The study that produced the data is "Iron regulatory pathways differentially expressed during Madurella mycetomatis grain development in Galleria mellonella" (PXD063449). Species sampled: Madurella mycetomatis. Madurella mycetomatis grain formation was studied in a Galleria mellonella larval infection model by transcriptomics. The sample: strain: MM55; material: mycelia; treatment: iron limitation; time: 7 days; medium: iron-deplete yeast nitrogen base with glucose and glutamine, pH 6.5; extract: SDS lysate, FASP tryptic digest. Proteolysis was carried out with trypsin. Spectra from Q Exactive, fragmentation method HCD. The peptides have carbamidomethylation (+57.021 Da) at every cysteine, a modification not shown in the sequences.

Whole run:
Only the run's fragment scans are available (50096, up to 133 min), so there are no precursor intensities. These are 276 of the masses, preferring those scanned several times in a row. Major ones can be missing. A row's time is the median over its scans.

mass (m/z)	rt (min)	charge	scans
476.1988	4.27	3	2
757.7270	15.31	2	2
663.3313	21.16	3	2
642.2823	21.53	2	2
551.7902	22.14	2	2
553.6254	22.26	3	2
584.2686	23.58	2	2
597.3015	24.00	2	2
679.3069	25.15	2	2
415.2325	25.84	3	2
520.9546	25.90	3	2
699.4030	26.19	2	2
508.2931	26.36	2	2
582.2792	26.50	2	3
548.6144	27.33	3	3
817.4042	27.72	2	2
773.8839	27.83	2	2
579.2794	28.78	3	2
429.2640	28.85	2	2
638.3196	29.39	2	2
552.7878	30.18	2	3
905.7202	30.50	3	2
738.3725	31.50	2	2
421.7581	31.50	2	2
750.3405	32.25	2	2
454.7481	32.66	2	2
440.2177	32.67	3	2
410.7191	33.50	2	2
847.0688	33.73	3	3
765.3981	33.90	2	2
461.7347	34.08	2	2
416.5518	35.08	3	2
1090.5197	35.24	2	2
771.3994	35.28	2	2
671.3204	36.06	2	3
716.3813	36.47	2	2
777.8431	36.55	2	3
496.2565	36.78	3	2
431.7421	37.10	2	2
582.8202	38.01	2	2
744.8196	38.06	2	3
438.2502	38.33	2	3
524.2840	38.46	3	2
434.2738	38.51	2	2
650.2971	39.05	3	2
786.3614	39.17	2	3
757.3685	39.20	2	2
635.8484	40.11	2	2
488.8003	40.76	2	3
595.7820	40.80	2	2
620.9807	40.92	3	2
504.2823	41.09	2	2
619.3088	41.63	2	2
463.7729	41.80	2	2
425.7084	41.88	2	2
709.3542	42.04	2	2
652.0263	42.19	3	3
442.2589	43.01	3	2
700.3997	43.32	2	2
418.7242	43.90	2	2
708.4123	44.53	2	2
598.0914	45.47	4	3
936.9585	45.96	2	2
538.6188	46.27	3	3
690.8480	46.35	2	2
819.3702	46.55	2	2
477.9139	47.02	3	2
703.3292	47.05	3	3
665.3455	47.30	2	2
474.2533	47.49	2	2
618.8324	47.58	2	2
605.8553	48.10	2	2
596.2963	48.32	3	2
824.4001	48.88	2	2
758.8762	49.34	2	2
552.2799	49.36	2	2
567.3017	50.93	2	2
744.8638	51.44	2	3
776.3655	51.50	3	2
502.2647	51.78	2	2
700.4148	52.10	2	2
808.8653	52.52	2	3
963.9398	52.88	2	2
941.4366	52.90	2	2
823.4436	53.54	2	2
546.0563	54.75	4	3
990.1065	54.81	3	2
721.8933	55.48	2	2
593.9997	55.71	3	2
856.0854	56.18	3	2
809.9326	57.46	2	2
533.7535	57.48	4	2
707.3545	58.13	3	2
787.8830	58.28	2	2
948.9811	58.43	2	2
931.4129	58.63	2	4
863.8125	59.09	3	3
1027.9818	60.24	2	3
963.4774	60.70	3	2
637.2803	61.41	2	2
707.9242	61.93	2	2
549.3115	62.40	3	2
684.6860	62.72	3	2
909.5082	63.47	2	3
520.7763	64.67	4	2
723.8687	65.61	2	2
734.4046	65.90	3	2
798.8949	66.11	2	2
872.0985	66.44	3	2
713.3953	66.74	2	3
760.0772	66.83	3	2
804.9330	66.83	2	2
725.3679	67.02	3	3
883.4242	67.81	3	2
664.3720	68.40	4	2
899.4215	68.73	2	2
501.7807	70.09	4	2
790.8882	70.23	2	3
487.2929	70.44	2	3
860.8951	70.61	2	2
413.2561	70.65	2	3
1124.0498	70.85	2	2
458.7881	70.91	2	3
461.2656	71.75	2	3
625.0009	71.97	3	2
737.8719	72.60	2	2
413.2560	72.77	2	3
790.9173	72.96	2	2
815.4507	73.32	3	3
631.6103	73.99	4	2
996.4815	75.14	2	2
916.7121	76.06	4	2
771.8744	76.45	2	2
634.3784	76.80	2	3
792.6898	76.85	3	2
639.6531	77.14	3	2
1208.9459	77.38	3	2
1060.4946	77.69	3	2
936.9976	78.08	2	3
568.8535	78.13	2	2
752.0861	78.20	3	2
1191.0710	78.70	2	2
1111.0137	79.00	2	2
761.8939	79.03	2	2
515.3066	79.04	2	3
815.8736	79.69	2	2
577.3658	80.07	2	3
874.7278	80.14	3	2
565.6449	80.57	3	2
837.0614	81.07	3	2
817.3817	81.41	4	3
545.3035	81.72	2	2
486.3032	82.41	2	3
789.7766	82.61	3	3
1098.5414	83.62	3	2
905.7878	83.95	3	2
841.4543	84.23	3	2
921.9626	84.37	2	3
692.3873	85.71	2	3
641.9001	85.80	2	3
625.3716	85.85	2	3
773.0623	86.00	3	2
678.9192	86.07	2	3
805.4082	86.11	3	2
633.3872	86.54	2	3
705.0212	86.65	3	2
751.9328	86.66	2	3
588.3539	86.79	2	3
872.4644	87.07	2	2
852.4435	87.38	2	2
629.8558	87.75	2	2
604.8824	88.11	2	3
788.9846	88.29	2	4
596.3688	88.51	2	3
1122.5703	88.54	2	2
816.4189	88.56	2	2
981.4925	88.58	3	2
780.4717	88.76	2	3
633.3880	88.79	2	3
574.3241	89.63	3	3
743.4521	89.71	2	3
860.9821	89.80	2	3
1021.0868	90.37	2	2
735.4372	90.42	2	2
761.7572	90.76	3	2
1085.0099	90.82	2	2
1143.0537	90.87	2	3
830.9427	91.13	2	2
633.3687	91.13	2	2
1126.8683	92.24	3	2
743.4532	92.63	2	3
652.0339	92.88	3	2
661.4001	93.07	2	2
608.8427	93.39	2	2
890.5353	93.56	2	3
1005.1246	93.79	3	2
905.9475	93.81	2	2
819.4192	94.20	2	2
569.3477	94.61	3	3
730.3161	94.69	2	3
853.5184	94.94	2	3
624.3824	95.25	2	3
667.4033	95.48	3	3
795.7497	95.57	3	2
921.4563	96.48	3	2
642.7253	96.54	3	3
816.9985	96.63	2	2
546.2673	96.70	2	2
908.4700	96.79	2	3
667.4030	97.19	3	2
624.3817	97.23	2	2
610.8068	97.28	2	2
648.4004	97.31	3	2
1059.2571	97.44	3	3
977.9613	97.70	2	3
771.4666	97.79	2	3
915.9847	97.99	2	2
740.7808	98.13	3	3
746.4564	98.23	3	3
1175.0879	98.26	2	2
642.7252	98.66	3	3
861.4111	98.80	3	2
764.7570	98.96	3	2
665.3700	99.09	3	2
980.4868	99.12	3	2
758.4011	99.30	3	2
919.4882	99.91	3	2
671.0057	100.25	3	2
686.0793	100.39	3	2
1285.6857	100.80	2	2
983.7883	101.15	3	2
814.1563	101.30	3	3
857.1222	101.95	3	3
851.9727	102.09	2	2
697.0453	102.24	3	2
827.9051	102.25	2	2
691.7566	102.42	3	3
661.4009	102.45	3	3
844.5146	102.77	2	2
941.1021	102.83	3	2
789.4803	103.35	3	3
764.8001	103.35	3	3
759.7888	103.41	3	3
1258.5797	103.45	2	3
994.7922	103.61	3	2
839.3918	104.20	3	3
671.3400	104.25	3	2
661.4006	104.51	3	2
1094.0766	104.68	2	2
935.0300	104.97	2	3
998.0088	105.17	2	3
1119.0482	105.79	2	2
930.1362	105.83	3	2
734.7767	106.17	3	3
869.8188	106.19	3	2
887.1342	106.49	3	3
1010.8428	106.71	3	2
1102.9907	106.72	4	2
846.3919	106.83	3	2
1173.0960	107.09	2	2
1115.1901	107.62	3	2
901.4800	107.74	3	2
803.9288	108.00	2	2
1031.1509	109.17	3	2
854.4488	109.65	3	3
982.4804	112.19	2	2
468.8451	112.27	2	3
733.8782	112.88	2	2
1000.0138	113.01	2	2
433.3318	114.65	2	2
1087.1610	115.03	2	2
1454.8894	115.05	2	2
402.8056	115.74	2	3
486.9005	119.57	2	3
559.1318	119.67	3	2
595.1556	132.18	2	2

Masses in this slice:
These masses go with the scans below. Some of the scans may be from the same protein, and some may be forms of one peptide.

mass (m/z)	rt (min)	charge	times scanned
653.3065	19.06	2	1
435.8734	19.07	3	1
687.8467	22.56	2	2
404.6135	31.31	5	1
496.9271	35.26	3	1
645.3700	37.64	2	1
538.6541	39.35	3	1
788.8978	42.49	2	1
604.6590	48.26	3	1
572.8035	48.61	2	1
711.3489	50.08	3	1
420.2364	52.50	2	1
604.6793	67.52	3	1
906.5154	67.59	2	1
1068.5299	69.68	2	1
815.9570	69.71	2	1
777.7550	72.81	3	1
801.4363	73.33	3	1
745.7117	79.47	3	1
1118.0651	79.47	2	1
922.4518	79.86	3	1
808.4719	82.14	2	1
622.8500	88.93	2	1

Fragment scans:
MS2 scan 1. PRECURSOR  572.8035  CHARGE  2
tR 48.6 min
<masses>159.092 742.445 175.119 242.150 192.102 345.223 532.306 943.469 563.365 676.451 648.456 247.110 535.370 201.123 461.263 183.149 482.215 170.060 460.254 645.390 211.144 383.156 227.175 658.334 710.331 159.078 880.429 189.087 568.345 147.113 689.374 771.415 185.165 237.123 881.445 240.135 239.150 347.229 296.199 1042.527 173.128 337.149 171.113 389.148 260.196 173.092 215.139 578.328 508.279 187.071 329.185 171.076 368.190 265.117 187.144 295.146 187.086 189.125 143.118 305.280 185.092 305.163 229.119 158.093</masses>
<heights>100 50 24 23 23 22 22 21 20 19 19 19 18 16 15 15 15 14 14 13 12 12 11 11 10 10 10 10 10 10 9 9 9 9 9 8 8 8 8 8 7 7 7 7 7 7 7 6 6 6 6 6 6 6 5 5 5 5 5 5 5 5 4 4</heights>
Best candidate: TDWPLAGGSLK - secure
Fragment ions:
- 147.113: y1
- 159.092: immonium W
- 189.087: a2
- 242.150: LAG internal
- 260.196: y2
- 347.229: y3
- 532.306: y6
- 645.390: y7
- 742.445: y8

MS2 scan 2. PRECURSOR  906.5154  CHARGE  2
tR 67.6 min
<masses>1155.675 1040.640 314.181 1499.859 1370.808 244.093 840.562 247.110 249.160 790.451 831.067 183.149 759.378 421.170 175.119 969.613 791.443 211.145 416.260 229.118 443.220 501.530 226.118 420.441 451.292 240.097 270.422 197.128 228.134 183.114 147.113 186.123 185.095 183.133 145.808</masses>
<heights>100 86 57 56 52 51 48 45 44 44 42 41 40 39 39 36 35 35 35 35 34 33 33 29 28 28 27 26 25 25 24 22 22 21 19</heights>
Best candidate: GGKAETLDAEIVLVAIGR - probable
Fragment ions:
- 175.119: y1
- 226.118: b3-NH3
- 314.181: b4
- 416.260: y4
- 443.220: b5
- 840.562: y8
- 969.613: y9
- 1040.640: y10
- 1155.675: y11

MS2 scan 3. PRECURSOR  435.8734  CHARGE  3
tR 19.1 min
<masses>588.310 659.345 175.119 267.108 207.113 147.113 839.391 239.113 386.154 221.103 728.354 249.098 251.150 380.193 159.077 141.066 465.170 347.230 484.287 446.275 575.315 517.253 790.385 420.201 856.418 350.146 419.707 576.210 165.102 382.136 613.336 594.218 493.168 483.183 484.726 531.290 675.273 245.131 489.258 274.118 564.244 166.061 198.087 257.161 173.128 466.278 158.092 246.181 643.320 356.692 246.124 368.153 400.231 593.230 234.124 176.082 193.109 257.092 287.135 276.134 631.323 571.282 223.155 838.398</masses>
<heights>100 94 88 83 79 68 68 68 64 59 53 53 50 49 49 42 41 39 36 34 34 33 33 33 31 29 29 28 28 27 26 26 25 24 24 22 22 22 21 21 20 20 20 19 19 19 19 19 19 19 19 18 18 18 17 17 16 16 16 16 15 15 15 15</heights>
Best candidate: GTGSFQDEHTVK - secure
Fragment ions:
- 141.066: b2-H2O
- 147.113: y1
- 159.077: b2
- 198.087: b3-H2O
- 246.181: y2
- 347.230: y3
- 382.136: DEH internal
- 419.707: y7-H2O^2+
- 420.201: y7-NH3^2+
- 466.278: y4-H2O
- 483.183: DEHT internal
- 484.287: y4
- 613.336: y5
- 675.273: b7-H2O
- 728.354: y6
- 838.398: y7-H2O
- 839.391: y7-NH3
- 856.418: y7

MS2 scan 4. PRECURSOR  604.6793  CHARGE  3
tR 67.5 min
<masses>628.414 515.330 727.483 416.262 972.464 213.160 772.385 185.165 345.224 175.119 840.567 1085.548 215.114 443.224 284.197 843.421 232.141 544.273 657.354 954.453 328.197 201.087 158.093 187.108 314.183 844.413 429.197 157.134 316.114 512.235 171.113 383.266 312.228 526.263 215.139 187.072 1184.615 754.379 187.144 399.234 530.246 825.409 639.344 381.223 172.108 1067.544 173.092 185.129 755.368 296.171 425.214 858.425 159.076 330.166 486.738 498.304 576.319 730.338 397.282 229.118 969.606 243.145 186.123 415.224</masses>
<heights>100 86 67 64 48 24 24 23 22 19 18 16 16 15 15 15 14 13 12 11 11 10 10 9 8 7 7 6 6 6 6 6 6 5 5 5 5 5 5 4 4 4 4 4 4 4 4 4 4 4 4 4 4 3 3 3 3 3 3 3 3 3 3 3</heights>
The same neutral mass as scan 2, in a different charge state and at about the same time. The peaks in common include that scan's b4, b5, y1, y4, y8 and y9.
Best candidate: GGKAETLDAEIVLVAIGR - secure
Fragment ions:
- 157.134: AI-CO internal
- 158.093: y1-NH3
- 159.076: DA-CO internal
- 171.113: VA internal
- 173.092: AE-CO internal
- 175.119: y1
- 185.129: AI internal
- 185.165: IV-CO internal
- 186.123: GK internal
- 187.072: DA internal
- 187.144: TL-CO internal
- 201.087: AE internal
- 213.160: IV internal
- 215.114: y2-NH3
- 215.139: TL internal
- 229.118: LD internal
- 232.141: y2
- 243.145: b3
- 284.197: LVA internal
- 296.171: b4-H2O
- 312.228: VLV internal
- 314.183: b4
- 316.114: DAE internal
- 328.197: y3-NH3
- 330.166: TLD internal
- 345.224: y3
- 383.266: VLVA internal
- 397.282: LVAI internal
- 399.234: y4-NH3
- 416.262: y4
- 425.214: b5-H2O
- 429.197: LDAE internal
- 443.224: b5
- 486.738: b10^2+
- 498.304: y5-NH3
- 515.330: y5
- 526.263: b6-H2O
- 544.273: b6
- 628.414: y6
- 639.344: b7-H2O
- 657.354: b7
- 727.483: y7
- 754.379: b8-H2O
- 772.385: b8
- 825.409: b9-H2O
- 840.567: y8
- 843.421: b9
- 954.453: b10-H2O
- 969.606: y9
- 972.464: b10
- 1067.544: b11-H2O
- 1085.548: b11
- 1184.615: b12

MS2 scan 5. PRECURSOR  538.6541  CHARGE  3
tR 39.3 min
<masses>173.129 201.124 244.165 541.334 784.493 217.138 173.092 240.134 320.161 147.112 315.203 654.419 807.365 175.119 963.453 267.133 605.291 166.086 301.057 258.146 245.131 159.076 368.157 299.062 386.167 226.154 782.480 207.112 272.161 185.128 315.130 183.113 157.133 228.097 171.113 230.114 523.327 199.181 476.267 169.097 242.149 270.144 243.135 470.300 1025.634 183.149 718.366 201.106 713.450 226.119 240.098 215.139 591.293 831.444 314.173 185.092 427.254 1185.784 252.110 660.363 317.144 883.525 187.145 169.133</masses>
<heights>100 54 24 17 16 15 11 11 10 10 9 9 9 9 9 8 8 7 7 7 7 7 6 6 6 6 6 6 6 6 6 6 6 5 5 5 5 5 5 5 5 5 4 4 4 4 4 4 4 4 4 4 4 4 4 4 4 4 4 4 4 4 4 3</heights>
Best candidate: TVISSTGAIALEKVPK - probable
Fragment ions:
- 147.112: y1
- 173.129: a2
- 183.113: b2-H2O
- 201.124: b2
- 226.154: y2-H2O
- 230.114: TGA internal
- 242.149: GAI internal
- 244.165: y2
- 314.173: ALE internal
- 317.144: STGA internal
- 427.254: IALE internal
- 470.300: LEKV internal
- 713.450: y6
- 784.493: y7
- 1025.634: y10

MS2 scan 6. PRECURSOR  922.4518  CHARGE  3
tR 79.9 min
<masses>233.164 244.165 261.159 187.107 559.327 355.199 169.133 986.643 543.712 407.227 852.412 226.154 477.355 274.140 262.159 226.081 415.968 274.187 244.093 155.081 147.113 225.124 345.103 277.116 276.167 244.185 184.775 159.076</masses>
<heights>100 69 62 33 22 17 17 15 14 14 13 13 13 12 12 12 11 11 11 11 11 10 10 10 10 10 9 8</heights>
Best candidate: FLIFDGEGDPVASHQIEFENLYPK - uncertain
Fragment ions:
- 147.113: y1
- 159.076: AS internal
- 226.081: EN-H2O internal
- 226.154: y2-H2O
- 233.164: a2
- 244.093: EN internal
- 244.165: y2
- 261.159: b2
- 277.116: EF internal
- 355.199: PVAS internal
- 407.227: y3

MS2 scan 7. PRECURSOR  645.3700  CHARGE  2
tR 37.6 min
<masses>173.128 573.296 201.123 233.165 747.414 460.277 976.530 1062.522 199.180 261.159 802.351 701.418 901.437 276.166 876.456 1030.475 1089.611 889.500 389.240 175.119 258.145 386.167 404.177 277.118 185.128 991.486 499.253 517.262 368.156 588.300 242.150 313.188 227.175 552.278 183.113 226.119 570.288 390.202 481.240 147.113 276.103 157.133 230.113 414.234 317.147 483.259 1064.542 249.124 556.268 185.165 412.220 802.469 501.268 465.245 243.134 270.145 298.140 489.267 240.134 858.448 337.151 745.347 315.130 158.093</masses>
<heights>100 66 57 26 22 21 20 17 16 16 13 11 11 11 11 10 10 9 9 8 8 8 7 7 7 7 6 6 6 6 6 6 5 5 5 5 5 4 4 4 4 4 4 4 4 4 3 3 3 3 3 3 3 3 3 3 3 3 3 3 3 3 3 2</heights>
Compared with scan 5, the neutral mass is about 324.22 Da lighter. Recurring here: scan 5's b2 and y1. Moved by the same mass: scan 5's y6 to 389.240 (y3 here), y7 to 460.277 (y4 here), y10 to 701.418 (y7 here).
Best candidate: TVISSTGAIALEK - secure
Fragment ions:
- 147.113: y1
- 173.128: a2
- 183.113: b2-H2O
- 201.123: b2
- 230.113: TGA internal
- 242.150: GAI internal
- 258.145: y2-H2O
- 313.188: GAIA internal
- 317.147: STGA internal
- 389.240: y3
- 460.277: y4
- 701.418: y7
- 802.469: y8
- 889.500: y9
- 976.530: y10
- 1089.611: y11
Probable second peptide in the scan: LFEVGGDPAETR, 2+, precursor 645.82. Ions: y1 175.119, b2 261.159, y2 276.166, b3 390.202, b4 489.267, y5 573.296, y7 745.347, y9 901.437, y10 1030.475

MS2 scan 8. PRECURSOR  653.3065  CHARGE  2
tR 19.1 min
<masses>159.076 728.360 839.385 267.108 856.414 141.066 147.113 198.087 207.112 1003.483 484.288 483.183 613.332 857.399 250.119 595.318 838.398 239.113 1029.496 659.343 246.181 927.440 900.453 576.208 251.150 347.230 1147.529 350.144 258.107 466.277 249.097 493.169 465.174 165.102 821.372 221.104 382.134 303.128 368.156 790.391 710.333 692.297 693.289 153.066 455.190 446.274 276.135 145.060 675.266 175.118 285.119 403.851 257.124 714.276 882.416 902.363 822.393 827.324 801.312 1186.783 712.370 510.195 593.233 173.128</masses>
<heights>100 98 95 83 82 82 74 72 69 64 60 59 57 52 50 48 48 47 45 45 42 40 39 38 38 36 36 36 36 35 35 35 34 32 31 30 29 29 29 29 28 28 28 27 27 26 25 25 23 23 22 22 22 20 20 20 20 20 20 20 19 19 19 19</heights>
The same neutral mass as scan 3, in a different charge state and at about the same time. Shared peaks include that scan's b2, y1, y2, y3, y4, y5, y6 and y7.
Best candidate: GTGSFQDEHTVK - secure
Fragment ions:
- 141.066: b2-H2O
- 145.060: GS internal
- 147.113: y1
- 159.076: b2
- 198.087: b3-H2O
- 221.104: HT-H2O internal
- 239.113: HT internal
- 246.181: y2
- 249.097: EH-H2O internal
- 267.108: EH internal
- 276.135: FQ internal
- 285.119: b4-H2O
- 303.128: b4
- 347.230: y3
- 350.144: EHT-H2O internal
- 368.156: EHT internal
- 382.134: DEH internal
- 466.277: y4-H2O
- 483.183: DEHT internal
- 484.288: y4
- 510.195: QDEH internal
- 595.318: y5-H2O
- 613.332: y5
- 675.266: b7-H2O
- 693.289: b7
- 728.360: y6
- 838.398: y7-H2O
- 839.385: y7-NH3
- 856.414: y7
- 1003.483: y8
- 1147.529: y10
Probable second peptide in the scan: NYESTHETGIR, 2+, precursor 653.80. Ions: y1 175.118, y4 446.274, y6 712.370, y8 900.453, y9 1029.496

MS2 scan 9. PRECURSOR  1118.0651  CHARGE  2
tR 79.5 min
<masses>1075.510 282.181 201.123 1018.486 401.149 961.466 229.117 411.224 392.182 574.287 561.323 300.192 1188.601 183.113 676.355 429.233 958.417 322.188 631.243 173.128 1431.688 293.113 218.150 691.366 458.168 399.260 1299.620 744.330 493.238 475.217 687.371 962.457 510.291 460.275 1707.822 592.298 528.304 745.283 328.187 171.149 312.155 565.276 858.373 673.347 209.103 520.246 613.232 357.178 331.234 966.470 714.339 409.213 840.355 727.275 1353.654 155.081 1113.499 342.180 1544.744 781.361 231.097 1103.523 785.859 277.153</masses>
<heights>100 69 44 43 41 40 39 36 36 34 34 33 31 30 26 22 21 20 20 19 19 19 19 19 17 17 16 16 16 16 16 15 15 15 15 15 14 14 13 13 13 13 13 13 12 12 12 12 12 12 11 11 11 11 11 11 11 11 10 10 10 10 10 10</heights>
Best candidate: VTVVEYLDQIGGPGMDTEIAK - secure
Fragment ions:
- 155.081: GP internal
- 173.128: a2
- 183.113: b2-H2O
- 201.123: b2
- 218.150: y2
- 229.117: VE internal
- 231.097: TE internal
- 277.153: YL internal
- 282.181: b3-H2O
- 293.113: EY internal
- 300.192: b3
- 328.187: VVE internal
- 331.234: y3
- 357.178: LDQ internal
- 392.182: VEY internal
- 399.260: b4
- 401.149: PGMD internal
- 429.233: TVVE internal
- 460.275: y4
- 510.291: b5-H2O
- 528.304: b5
- 561.323: y5
- 631.243: PGMDTE internal
- 676.355: y6
- 691.366: b6
- 961.466: y9
- 1018.486: y10
- 1075.510: y11
- 1188.601: y12
- 1299.620: y13-NH3
- 1431.688: y14
- 1707.822: y16

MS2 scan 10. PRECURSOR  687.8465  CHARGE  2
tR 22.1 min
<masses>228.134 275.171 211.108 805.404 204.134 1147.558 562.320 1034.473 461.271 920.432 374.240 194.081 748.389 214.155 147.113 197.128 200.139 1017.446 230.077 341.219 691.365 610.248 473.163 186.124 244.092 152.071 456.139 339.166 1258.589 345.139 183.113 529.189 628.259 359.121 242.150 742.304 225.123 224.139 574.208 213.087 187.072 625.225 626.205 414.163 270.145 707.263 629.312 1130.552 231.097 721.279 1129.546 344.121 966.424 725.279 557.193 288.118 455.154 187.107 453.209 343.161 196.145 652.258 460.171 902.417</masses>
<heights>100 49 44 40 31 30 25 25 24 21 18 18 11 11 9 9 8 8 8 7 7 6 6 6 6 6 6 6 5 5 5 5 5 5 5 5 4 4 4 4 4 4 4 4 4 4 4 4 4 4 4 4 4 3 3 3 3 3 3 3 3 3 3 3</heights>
Best candidate: VQLNDGGETSVAGK - secure
Fragment ions:
- 147.113: y1
- 186.124: y2-H2O
- 187.072: GE internal
- 187.107: y2-NH3
- 200.139: a2
- 204.134: y2
- 211.108: b2-NH3
- 213.087: ET-H2O internal
- 214.155: QL-CO internal
- 228.134: b2
- 230.077: ND internal
- 231.097: ET internal
- 242.150: QL internal
- 244.092: GGE internal
- 275.171: y3
- 288.118: GET internal
- 341.219: b3
- 343.161: LND internal
- 344.121: NDGG internal
- 345.139: GGET internal
- 359.121: DGGE internal
- 374.240: y4
- 461.271: y5
- 562.320: y6
- 629.312: y13-H2O^2+
- 691.365: y7
- 748.389: y8
- 805.404: y9
- 902.417: y10-H2O
- 920.432: y10
- 1017.446: y11-NH3
- 1034.473: y11
- 1129.546: y12-H2O
- 1130.552: y12-H2O isotope
- 1147.558: y12
- 1258.589: y13-NH3

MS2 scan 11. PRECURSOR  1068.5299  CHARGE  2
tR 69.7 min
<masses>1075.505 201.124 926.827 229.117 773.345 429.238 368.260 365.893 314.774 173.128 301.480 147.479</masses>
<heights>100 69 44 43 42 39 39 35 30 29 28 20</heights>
Against scan 9, this peptide measures about 99.07 Da lighter. Recurring here: scan 9's y11. Shifted by that mass: that scan's b3 to 201.124 (b2 here), b5 to 429.238 (b4 here).
Best candidate: TVVEYLDQIGGPGMDTEIAK - uncertain
Fragment ions:
- 173.128: a2
- 201.124: b2
- 229.117: VE internal
- 429.238: b4
- 1075.505: y11

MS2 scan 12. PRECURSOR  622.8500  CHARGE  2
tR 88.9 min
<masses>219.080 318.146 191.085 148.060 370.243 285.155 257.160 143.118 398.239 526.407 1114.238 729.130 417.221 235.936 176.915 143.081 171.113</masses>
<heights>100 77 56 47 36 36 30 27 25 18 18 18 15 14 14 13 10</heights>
Best candidate: SMVVIGGGIIGLE - favoured
Fragment ions:
- 143.118: IG-CO internal
- 148.060: y1
- 171.113: IG internal
- 191.085: a2
- 219.080: b2
- 285.155: IGGG internal
- 318.146: b3
- 417.221: b4

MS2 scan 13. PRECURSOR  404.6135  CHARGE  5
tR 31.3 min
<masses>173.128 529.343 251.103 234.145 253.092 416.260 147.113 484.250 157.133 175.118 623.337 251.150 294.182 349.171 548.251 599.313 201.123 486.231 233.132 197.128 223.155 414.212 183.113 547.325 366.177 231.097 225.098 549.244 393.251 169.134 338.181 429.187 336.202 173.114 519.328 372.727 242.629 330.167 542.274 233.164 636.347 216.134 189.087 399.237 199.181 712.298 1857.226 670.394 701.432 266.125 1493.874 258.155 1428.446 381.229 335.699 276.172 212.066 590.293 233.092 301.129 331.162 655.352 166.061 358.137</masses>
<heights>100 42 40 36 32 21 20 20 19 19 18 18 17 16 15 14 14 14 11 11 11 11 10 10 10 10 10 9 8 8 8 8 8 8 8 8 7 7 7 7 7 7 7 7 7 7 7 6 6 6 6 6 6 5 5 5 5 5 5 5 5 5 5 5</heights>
Best candidate: SLLNNSHLYHQILHDSK - probable
Fragment ions:
- 147.113: y1
- 173.128: a2
- 183.113: b2-H2O
- 201.123: b2
- 216.134: y2-H2O
- 234.145: y2
- 331.162: y3-H2O
- 338.181: SHL internal
- 349.171: y3
- 366.177: LHD internal
- 414.212: HLY internal
- 429.187: YHQ internal
- 486.231: y4
- 542.274: LYHQ internal
- 590.293: b10^2+
- 599.313: y5

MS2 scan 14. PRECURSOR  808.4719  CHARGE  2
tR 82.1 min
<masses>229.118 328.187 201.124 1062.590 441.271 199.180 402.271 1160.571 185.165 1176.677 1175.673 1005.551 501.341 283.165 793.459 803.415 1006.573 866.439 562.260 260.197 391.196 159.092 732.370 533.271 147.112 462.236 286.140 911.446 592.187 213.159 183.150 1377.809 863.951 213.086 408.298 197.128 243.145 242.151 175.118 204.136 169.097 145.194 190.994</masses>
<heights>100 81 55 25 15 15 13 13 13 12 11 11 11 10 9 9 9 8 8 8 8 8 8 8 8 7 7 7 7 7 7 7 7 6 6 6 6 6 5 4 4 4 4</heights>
Best candidate: DLVIIGGGVAGYVAAIK - secure
Fragment ions:
- 147.112: y1
- 185.165: LV-CO internal
- 201.124: a2
- 213.159: LV internal
- 229.118: b2
- 242.151: VAA internal
- 260.197: y2
- 328.187: b3
- 391.196: VAGY internal
- 402.271: y4
- 441.271: b4
- 501.341: y5
- 1062.590: y12
- 1175.673: y13
- 1176.677: y13 isotope

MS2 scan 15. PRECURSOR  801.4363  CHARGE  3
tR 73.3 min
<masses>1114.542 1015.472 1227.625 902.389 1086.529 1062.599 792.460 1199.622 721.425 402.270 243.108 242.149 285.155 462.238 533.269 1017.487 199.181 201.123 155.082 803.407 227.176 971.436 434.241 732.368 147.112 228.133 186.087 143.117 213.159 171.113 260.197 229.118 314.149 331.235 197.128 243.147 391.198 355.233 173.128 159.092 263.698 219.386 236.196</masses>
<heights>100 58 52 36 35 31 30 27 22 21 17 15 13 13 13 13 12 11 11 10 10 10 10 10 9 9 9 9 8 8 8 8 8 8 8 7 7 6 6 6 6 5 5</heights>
Compared with scan 14, this peptide measures about 786.36 Da heavier. Shared peaks include that scan's y1, y2, y4 and y12. Moved by the same mass: scan 14's b2 to 1015.472 (b9 here), b3 to 1114.542 (b10 here), b4 to 1227.625 (b11 here).
Best candidate: ATEAEERDLVIIGGGVAGYVAAIK - probable
Fragment ions:
- 143.117: IG-CO internal
- 147.112: y1
- 155.082: b2-H2O
- 171.113: IG internal
- 199.181: II-CO internal
- 201.123: DL-CO internal
- 213.159: LV internal
- 227.176: II internal
- 228.133: IGG internal
- 229.118: DL internal
- 242.149: VAA internal
- 260.197: y2
- 285.155: IGGG internal
- 331.235: y3
- 355.233: VAAI internal
- 391.198: VAGY internal
- 402.270: y4
- 721.425: y7
- 792.460: y8
- 902.389: b8
- 1015.472: b9
- 1062.599: y12
- 1114.542: b10
- 1199.622: a11
- 1227.625: b11

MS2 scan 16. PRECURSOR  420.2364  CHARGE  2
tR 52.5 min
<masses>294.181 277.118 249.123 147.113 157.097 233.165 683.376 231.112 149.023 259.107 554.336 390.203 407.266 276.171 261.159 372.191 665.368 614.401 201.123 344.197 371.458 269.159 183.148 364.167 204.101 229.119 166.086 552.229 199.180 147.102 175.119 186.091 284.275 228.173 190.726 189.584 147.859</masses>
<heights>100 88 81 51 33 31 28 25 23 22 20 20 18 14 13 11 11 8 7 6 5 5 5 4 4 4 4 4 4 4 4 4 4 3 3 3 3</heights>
Best candidate: GVEFLFK - secure
Fragment ions:
- 147.113: y1
- 157.097: b2
- 269.159: y4-NH3^2+
- 276.171: y2-H2O
- 294.181: y2
- 372.191: EFL-H2O internal
- 390.203: EFL internal
- 407.266: y3
- 554.336: y4
- 665.368: y5-H2O
- 683.376: y5

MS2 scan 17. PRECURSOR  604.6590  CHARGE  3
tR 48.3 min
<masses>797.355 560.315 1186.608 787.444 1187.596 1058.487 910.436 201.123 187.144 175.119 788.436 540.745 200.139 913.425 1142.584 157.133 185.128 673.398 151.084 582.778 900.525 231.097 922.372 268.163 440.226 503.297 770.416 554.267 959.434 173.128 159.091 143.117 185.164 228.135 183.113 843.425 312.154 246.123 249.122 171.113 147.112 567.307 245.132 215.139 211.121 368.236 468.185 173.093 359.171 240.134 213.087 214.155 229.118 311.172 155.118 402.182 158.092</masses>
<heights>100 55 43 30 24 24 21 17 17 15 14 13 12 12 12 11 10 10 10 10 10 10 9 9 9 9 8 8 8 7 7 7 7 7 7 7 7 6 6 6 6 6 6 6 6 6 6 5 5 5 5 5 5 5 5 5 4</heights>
Best candidate: unidentified

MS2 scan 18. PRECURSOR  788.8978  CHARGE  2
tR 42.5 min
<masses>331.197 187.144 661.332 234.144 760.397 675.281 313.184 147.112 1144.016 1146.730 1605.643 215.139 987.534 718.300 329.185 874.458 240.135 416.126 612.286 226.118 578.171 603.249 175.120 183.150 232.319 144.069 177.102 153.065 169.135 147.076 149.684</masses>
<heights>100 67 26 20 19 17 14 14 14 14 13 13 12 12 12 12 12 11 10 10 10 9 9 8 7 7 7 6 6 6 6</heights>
Best candidate: TLGGTCLNVGCIPSK - secure
Fragment ions:
- 147.112: y1
- 187.144: a2
- 215.139: b2
- 234.144: y2
- 313.184: y3-H2O
- 329.185: b4
- 331.197: y3
- 661.332: y6
- 760.397: y7
- 987.534: y9

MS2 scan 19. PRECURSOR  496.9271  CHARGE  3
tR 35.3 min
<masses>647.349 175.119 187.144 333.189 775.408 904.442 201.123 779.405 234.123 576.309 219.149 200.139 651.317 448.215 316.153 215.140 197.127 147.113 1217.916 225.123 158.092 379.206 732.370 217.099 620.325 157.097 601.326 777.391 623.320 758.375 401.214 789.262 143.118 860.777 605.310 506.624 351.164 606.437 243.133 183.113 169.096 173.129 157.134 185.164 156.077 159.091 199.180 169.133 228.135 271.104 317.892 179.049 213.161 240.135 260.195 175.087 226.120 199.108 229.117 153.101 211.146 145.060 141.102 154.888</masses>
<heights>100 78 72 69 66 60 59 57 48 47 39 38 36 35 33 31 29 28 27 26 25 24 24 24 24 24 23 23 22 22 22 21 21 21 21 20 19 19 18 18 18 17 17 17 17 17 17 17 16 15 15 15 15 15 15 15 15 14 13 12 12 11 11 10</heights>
Best candidate: GVLSDLEQAKDSAR - secure
Fragment ions:
- 157.097: b2
- 158.092: y1-NH3
- 175.119: y1
- 316.153: LSD internal
- 333.189: y3
- 379.206: y7-H2O^2+
- 448.215: y4
- 576.309: y5
- 647.349: y6
- 758.375: y7-NH3
- 775.408: y7
- 904.442: y8

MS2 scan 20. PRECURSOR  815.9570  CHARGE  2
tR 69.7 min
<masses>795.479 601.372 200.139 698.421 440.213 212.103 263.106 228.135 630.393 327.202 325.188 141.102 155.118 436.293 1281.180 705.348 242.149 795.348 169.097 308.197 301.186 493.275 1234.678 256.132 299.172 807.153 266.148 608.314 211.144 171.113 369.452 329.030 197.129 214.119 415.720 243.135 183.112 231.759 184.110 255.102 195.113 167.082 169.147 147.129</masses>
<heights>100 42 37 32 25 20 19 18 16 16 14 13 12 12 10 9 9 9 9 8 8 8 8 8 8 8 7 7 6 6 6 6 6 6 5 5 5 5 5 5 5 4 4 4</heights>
Best candidate: NLPAPNLDPPPPLKF picked at isotope +1 - secure
Fragment ions:
- 141.102: PA-CO internal
- 169.097: PA internal
- 184.110: PN-CO internal
- 195.113: PP internal
- 200.139: a2
- 211.144: LP internal
- 212.103: PN internal
- 228.135: b2
- 308.197: PPL internal
- 325.188: b3
- 436.293: PPLK internal
- 440.213: PNLD internal
- 493.275: b5
- 601.372: y5
- 698.421: y6
- 795.479: y7
- 1234.678: y11

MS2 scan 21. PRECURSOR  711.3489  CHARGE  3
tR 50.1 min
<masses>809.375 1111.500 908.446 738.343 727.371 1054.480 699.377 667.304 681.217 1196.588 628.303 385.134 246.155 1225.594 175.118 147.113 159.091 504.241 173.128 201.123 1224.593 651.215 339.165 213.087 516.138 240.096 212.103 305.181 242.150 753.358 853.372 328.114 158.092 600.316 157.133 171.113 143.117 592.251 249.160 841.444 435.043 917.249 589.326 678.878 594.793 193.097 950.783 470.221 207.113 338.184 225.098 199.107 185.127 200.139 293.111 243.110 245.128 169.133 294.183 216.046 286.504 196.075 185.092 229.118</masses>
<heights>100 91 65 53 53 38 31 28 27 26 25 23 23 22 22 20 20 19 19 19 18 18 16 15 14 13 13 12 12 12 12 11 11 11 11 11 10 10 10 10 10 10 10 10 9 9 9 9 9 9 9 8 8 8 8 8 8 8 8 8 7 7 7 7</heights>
Best candidate: EADRGVVPDDGIVAAYEEAR - secure
Fragment ions:
- 143.117: GI-CO internal
- 158.092: y1-NH3
- 171.113: GI internal
- 175.118: y1
- 185.092: PD-CO internal
- 213.087: PD internal
- 242.150: VAA internal
- 246.155: y2
- 293.111: YE internal
- 328.114: PDD internal
- 385.134: PDDG internal
- 504.241: y4
- 628.303: b6
- 667.304: y5
- 699.377: a7
- 727.371: b7
- 738.343: y6
- 809.375: y7
- 908.446: y8
- 1054.480: b10
- 1111.500: b11
- 1196.588: a12
- 1224.593: b12
- 1225.594: b12 isotope

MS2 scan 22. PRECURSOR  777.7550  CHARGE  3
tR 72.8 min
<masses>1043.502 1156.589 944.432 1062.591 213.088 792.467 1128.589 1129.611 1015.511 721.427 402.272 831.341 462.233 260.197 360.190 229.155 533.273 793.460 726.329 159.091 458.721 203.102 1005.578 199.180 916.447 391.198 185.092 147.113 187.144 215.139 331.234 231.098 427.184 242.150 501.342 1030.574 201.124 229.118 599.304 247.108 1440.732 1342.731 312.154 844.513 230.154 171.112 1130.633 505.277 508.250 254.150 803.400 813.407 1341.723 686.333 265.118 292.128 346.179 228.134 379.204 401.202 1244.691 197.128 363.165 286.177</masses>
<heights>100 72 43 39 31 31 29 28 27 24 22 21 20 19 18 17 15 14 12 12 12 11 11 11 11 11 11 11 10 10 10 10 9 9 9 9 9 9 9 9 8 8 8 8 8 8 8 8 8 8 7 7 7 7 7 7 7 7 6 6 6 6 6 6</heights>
Compared with scan 15, the neutral mass is about 71.04 Da lighter. Shared peaks include that scan's y1, y2, y3, y4, y7, y8 and y12. Moved by the same mass: scan 15's b8 to 831.341 (b7 here), b9 to 944.432 (b8 here), b10 to 1043.502 (b9 here), b11 to 1156.589 (b10 here).
Best candidate: TEAEERDLVIIGGGVAGYVAAIK - secure
Fragment ions:
- 147.113: y1
- 171.112: IG internal
- 201.124: DL-CO internal
- 203.102: a2
- 213.088: b2-H2O
- 228.134: IGG internal
- 229.118: DL internal
- 231.098: b2
- 242.150: VAA internal
- 260.197: y2
- 292.128: AGY internal
- 331.234: y3
- 391.198: VAGY internal
- 402.272: y4
- 501.342: y5
- 721.427: y7
- 792.467: y8
- 831.341: b7
- 944.432: b8
- 1005.578: y11
- 1015.511: a9
- 1043.502: b9
- 1062.591: y12
- 1128.589: a10
- 1156.589: b10
- 1440.732: b14

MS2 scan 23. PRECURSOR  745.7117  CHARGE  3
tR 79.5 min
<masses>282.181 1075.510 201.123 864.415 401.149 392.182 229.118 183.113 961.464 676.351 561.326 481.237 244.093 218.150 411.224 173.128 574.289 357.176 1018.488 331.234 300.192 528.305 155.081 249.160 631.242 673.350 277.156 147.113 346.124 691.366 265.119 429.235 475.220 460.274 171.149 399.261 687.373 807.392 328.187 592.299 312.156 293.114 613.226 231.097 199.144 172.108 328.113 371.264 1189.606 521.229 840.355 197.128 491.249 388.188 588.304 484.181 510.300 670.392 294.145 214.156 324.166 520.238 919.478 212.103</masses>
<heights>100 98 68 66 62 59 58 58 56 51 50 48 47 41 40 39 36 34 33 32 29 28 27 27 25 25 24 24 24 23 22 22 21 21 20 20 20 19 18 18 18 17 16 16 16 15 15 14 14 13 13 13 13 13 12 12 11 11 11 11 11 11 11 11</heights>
Same neutral mass as scan 9, in a different charge state and at about the same time. Shared peaks include scan 9's y2, y3, y4, y5, y6, y9, y10 and y11.
Best candidate: VTVVEYLDQIGGPGMDTEIAK - secure
Fragment ions:
- 147.113: y1
- 155.081: GP internal
- 171.149: VV-CO internal
- 173.128: a2
- 183.113: b2-H2O
- 199.144: VV internal
- 201.123: b2
- 212.103: GGP internal
- 218.150: y2
- 229.118: VE internal
- 231.097: TE internal
- 244.093: DQ internal
- 249.160: YL-CO internal
- 265.119: EY-CO internal
- 277.156: YL internal
- 282.181: b3-H2O
- 293.114: EY internal
- 300.192: b3
- 328.113: DTE-H2O internal
- 328.187: VVE internal
- 331.234: y3
- 346.124: DTE internal
- 357.176: LDQ internal
- 371.264: a4
- 392.182: VEY internal
- 399.261: b4
- 401.149: PGMD internal
- 429.235: TVVE internal
- 460.274: y4
- 481.237: y9^2+
- 491.249: VVEY internal
- 520.238: YLDQ internal
- 528.305: b5
- 561.326: y5
- 631.242: PGMDTE internal
- 673.350: b6-H2O
- 676.351: y6
- 691.366: b6
- 807.392: y7
- 864.415: y8
- 919.478: b8
- 961.464: y9
- 1018.488: y10
- 1075.510: y11

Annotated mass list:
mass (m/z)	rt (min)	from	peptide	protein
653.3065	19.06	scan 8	GTGSFQDEHTVK	Dihydrolipoyl dehydrogenase (A0A175W4E2)
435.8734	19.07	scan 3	GTGSFQDEHTVK	Dihydrolipoyl dehydrogenase (A0A175W4E2)
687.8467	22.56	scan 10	VQLNDGGETSVAGK	Dihydrolipoyl dehydrogenase (A0A175W4E2)
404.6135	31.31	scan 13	SLLNNSHLYHQILHDSK	Dihydrolipoyl dehydrogenase (A0A175W4E2)
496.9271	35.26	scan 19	GVLSDLEQAKDSAR	D-arabinose 1-dehydrogenase (A0A175WBD1)
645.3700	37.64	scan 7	TVISSTGAIALEK	Dihydrolipoyl dehydrogenase (A0A175W4E2)
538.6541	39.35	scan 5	TVISSTGAIALEKVPK	Dihydrolipoyl dehydrogenase (A0A175W4E2)
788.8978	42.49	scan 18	TLGGTCLNVGCIPSK	Dihydrolipoyl dehydrogenase (A0A175W4E2)
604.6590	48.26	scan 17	unassigned	-
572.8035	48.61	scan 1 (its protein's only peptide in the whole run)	TDWPLAGGSLK	Copper acquisition factor BIM1-like domain-containing protein (A0A175WAT2) (rests on one peptide)
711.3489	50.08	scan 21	EADRGVVPDDGIVAAYEEAR	D-arabinose 1-dehydrogenase (A0A175WBD1)
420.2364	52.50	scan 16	GVEFLFK	Dihydrolipoyl dehydrogenase (A0A175W4E2)
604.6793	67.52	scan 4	GGKAETLDAEIVLVAIGR	Dihydrolipoyl dehydrogenase (A0A175W4E2)
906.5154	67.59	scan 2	GGKAETLDAEIVLVAIGR	Dihydrolipoyl dehydrogenase (A0A175W4E2)
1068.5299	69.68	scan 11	TVVEYLDQIGGPGMDTEIAK (uncertain)	Dihydrolipoyl dehydrogenase (A0A175W4E2), if the peptide is right
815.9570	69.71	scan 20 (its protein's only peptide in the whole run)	NLPAPNLDPPPPLKF picked at isotope +1	NADH dehydrogenase [ubiquinone] 1 beta subcomplex subunit 9 (A0A175VT83) (rests on one peptide)
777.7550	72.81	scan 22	TEAEERDLVIIGGGVAGYVAAIK	Dihydrolipoyl dehydrogenase (A0A175W4E2)
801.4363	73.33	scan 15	ATEAEERDLVIIGGGVAGYVAAIK	Dihydrolipoyl dehydrogenase (A0A175W4E2)
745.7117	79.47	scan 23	VTVVEYLDQIGGPGMDTEIAK	Dihydrolipoyl dehydrogenase (A0A175W4E2)
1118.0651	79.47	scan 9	VTVVEYLDQIGGPGMDTEIAK	Dihydrolipoyl dehydrogenase (A0A175W4E2)
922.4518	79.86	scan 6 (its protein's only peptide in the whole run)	FLIFDGEGDPVASHQIEFENLYPK (uncertain)	glycerol kinase (A0A175WD08), if the peptide is right (rests on one peptide)
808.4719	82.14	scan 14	DLVIIGGGVAGYVAAIK	Dihydrolipoyl dehydrogenase (A0A175W4E2)
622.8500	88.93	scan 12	SMVVIGGGIIGLE (uncertain)	Dihydrolipoyl dehydrogenase (A0A175W4E2), if the peptide is right

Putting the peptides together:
- Scans 2, 3, 4, 5, 7, 8, 9, 10, 13, 14, 15, 16, 18, 22 and 23: 12 peptides of Dihydrolipoyl dehydrogenase (MMYC01_204952, A0A175W4E2). These scans cover residues 35-58, 74-105, 135-141, 150-175, 189-204, 229-249 and 287-304 of its 497 residues. Scans 11 and 12 may belong here too.
- Scans 19 and 21: 2 peptides of D-arabinose 1-dehydrogenase (MMYC01_201873, A0A175WBD1). These scans cover residues 377-390 and 427-446 of its 458 residues.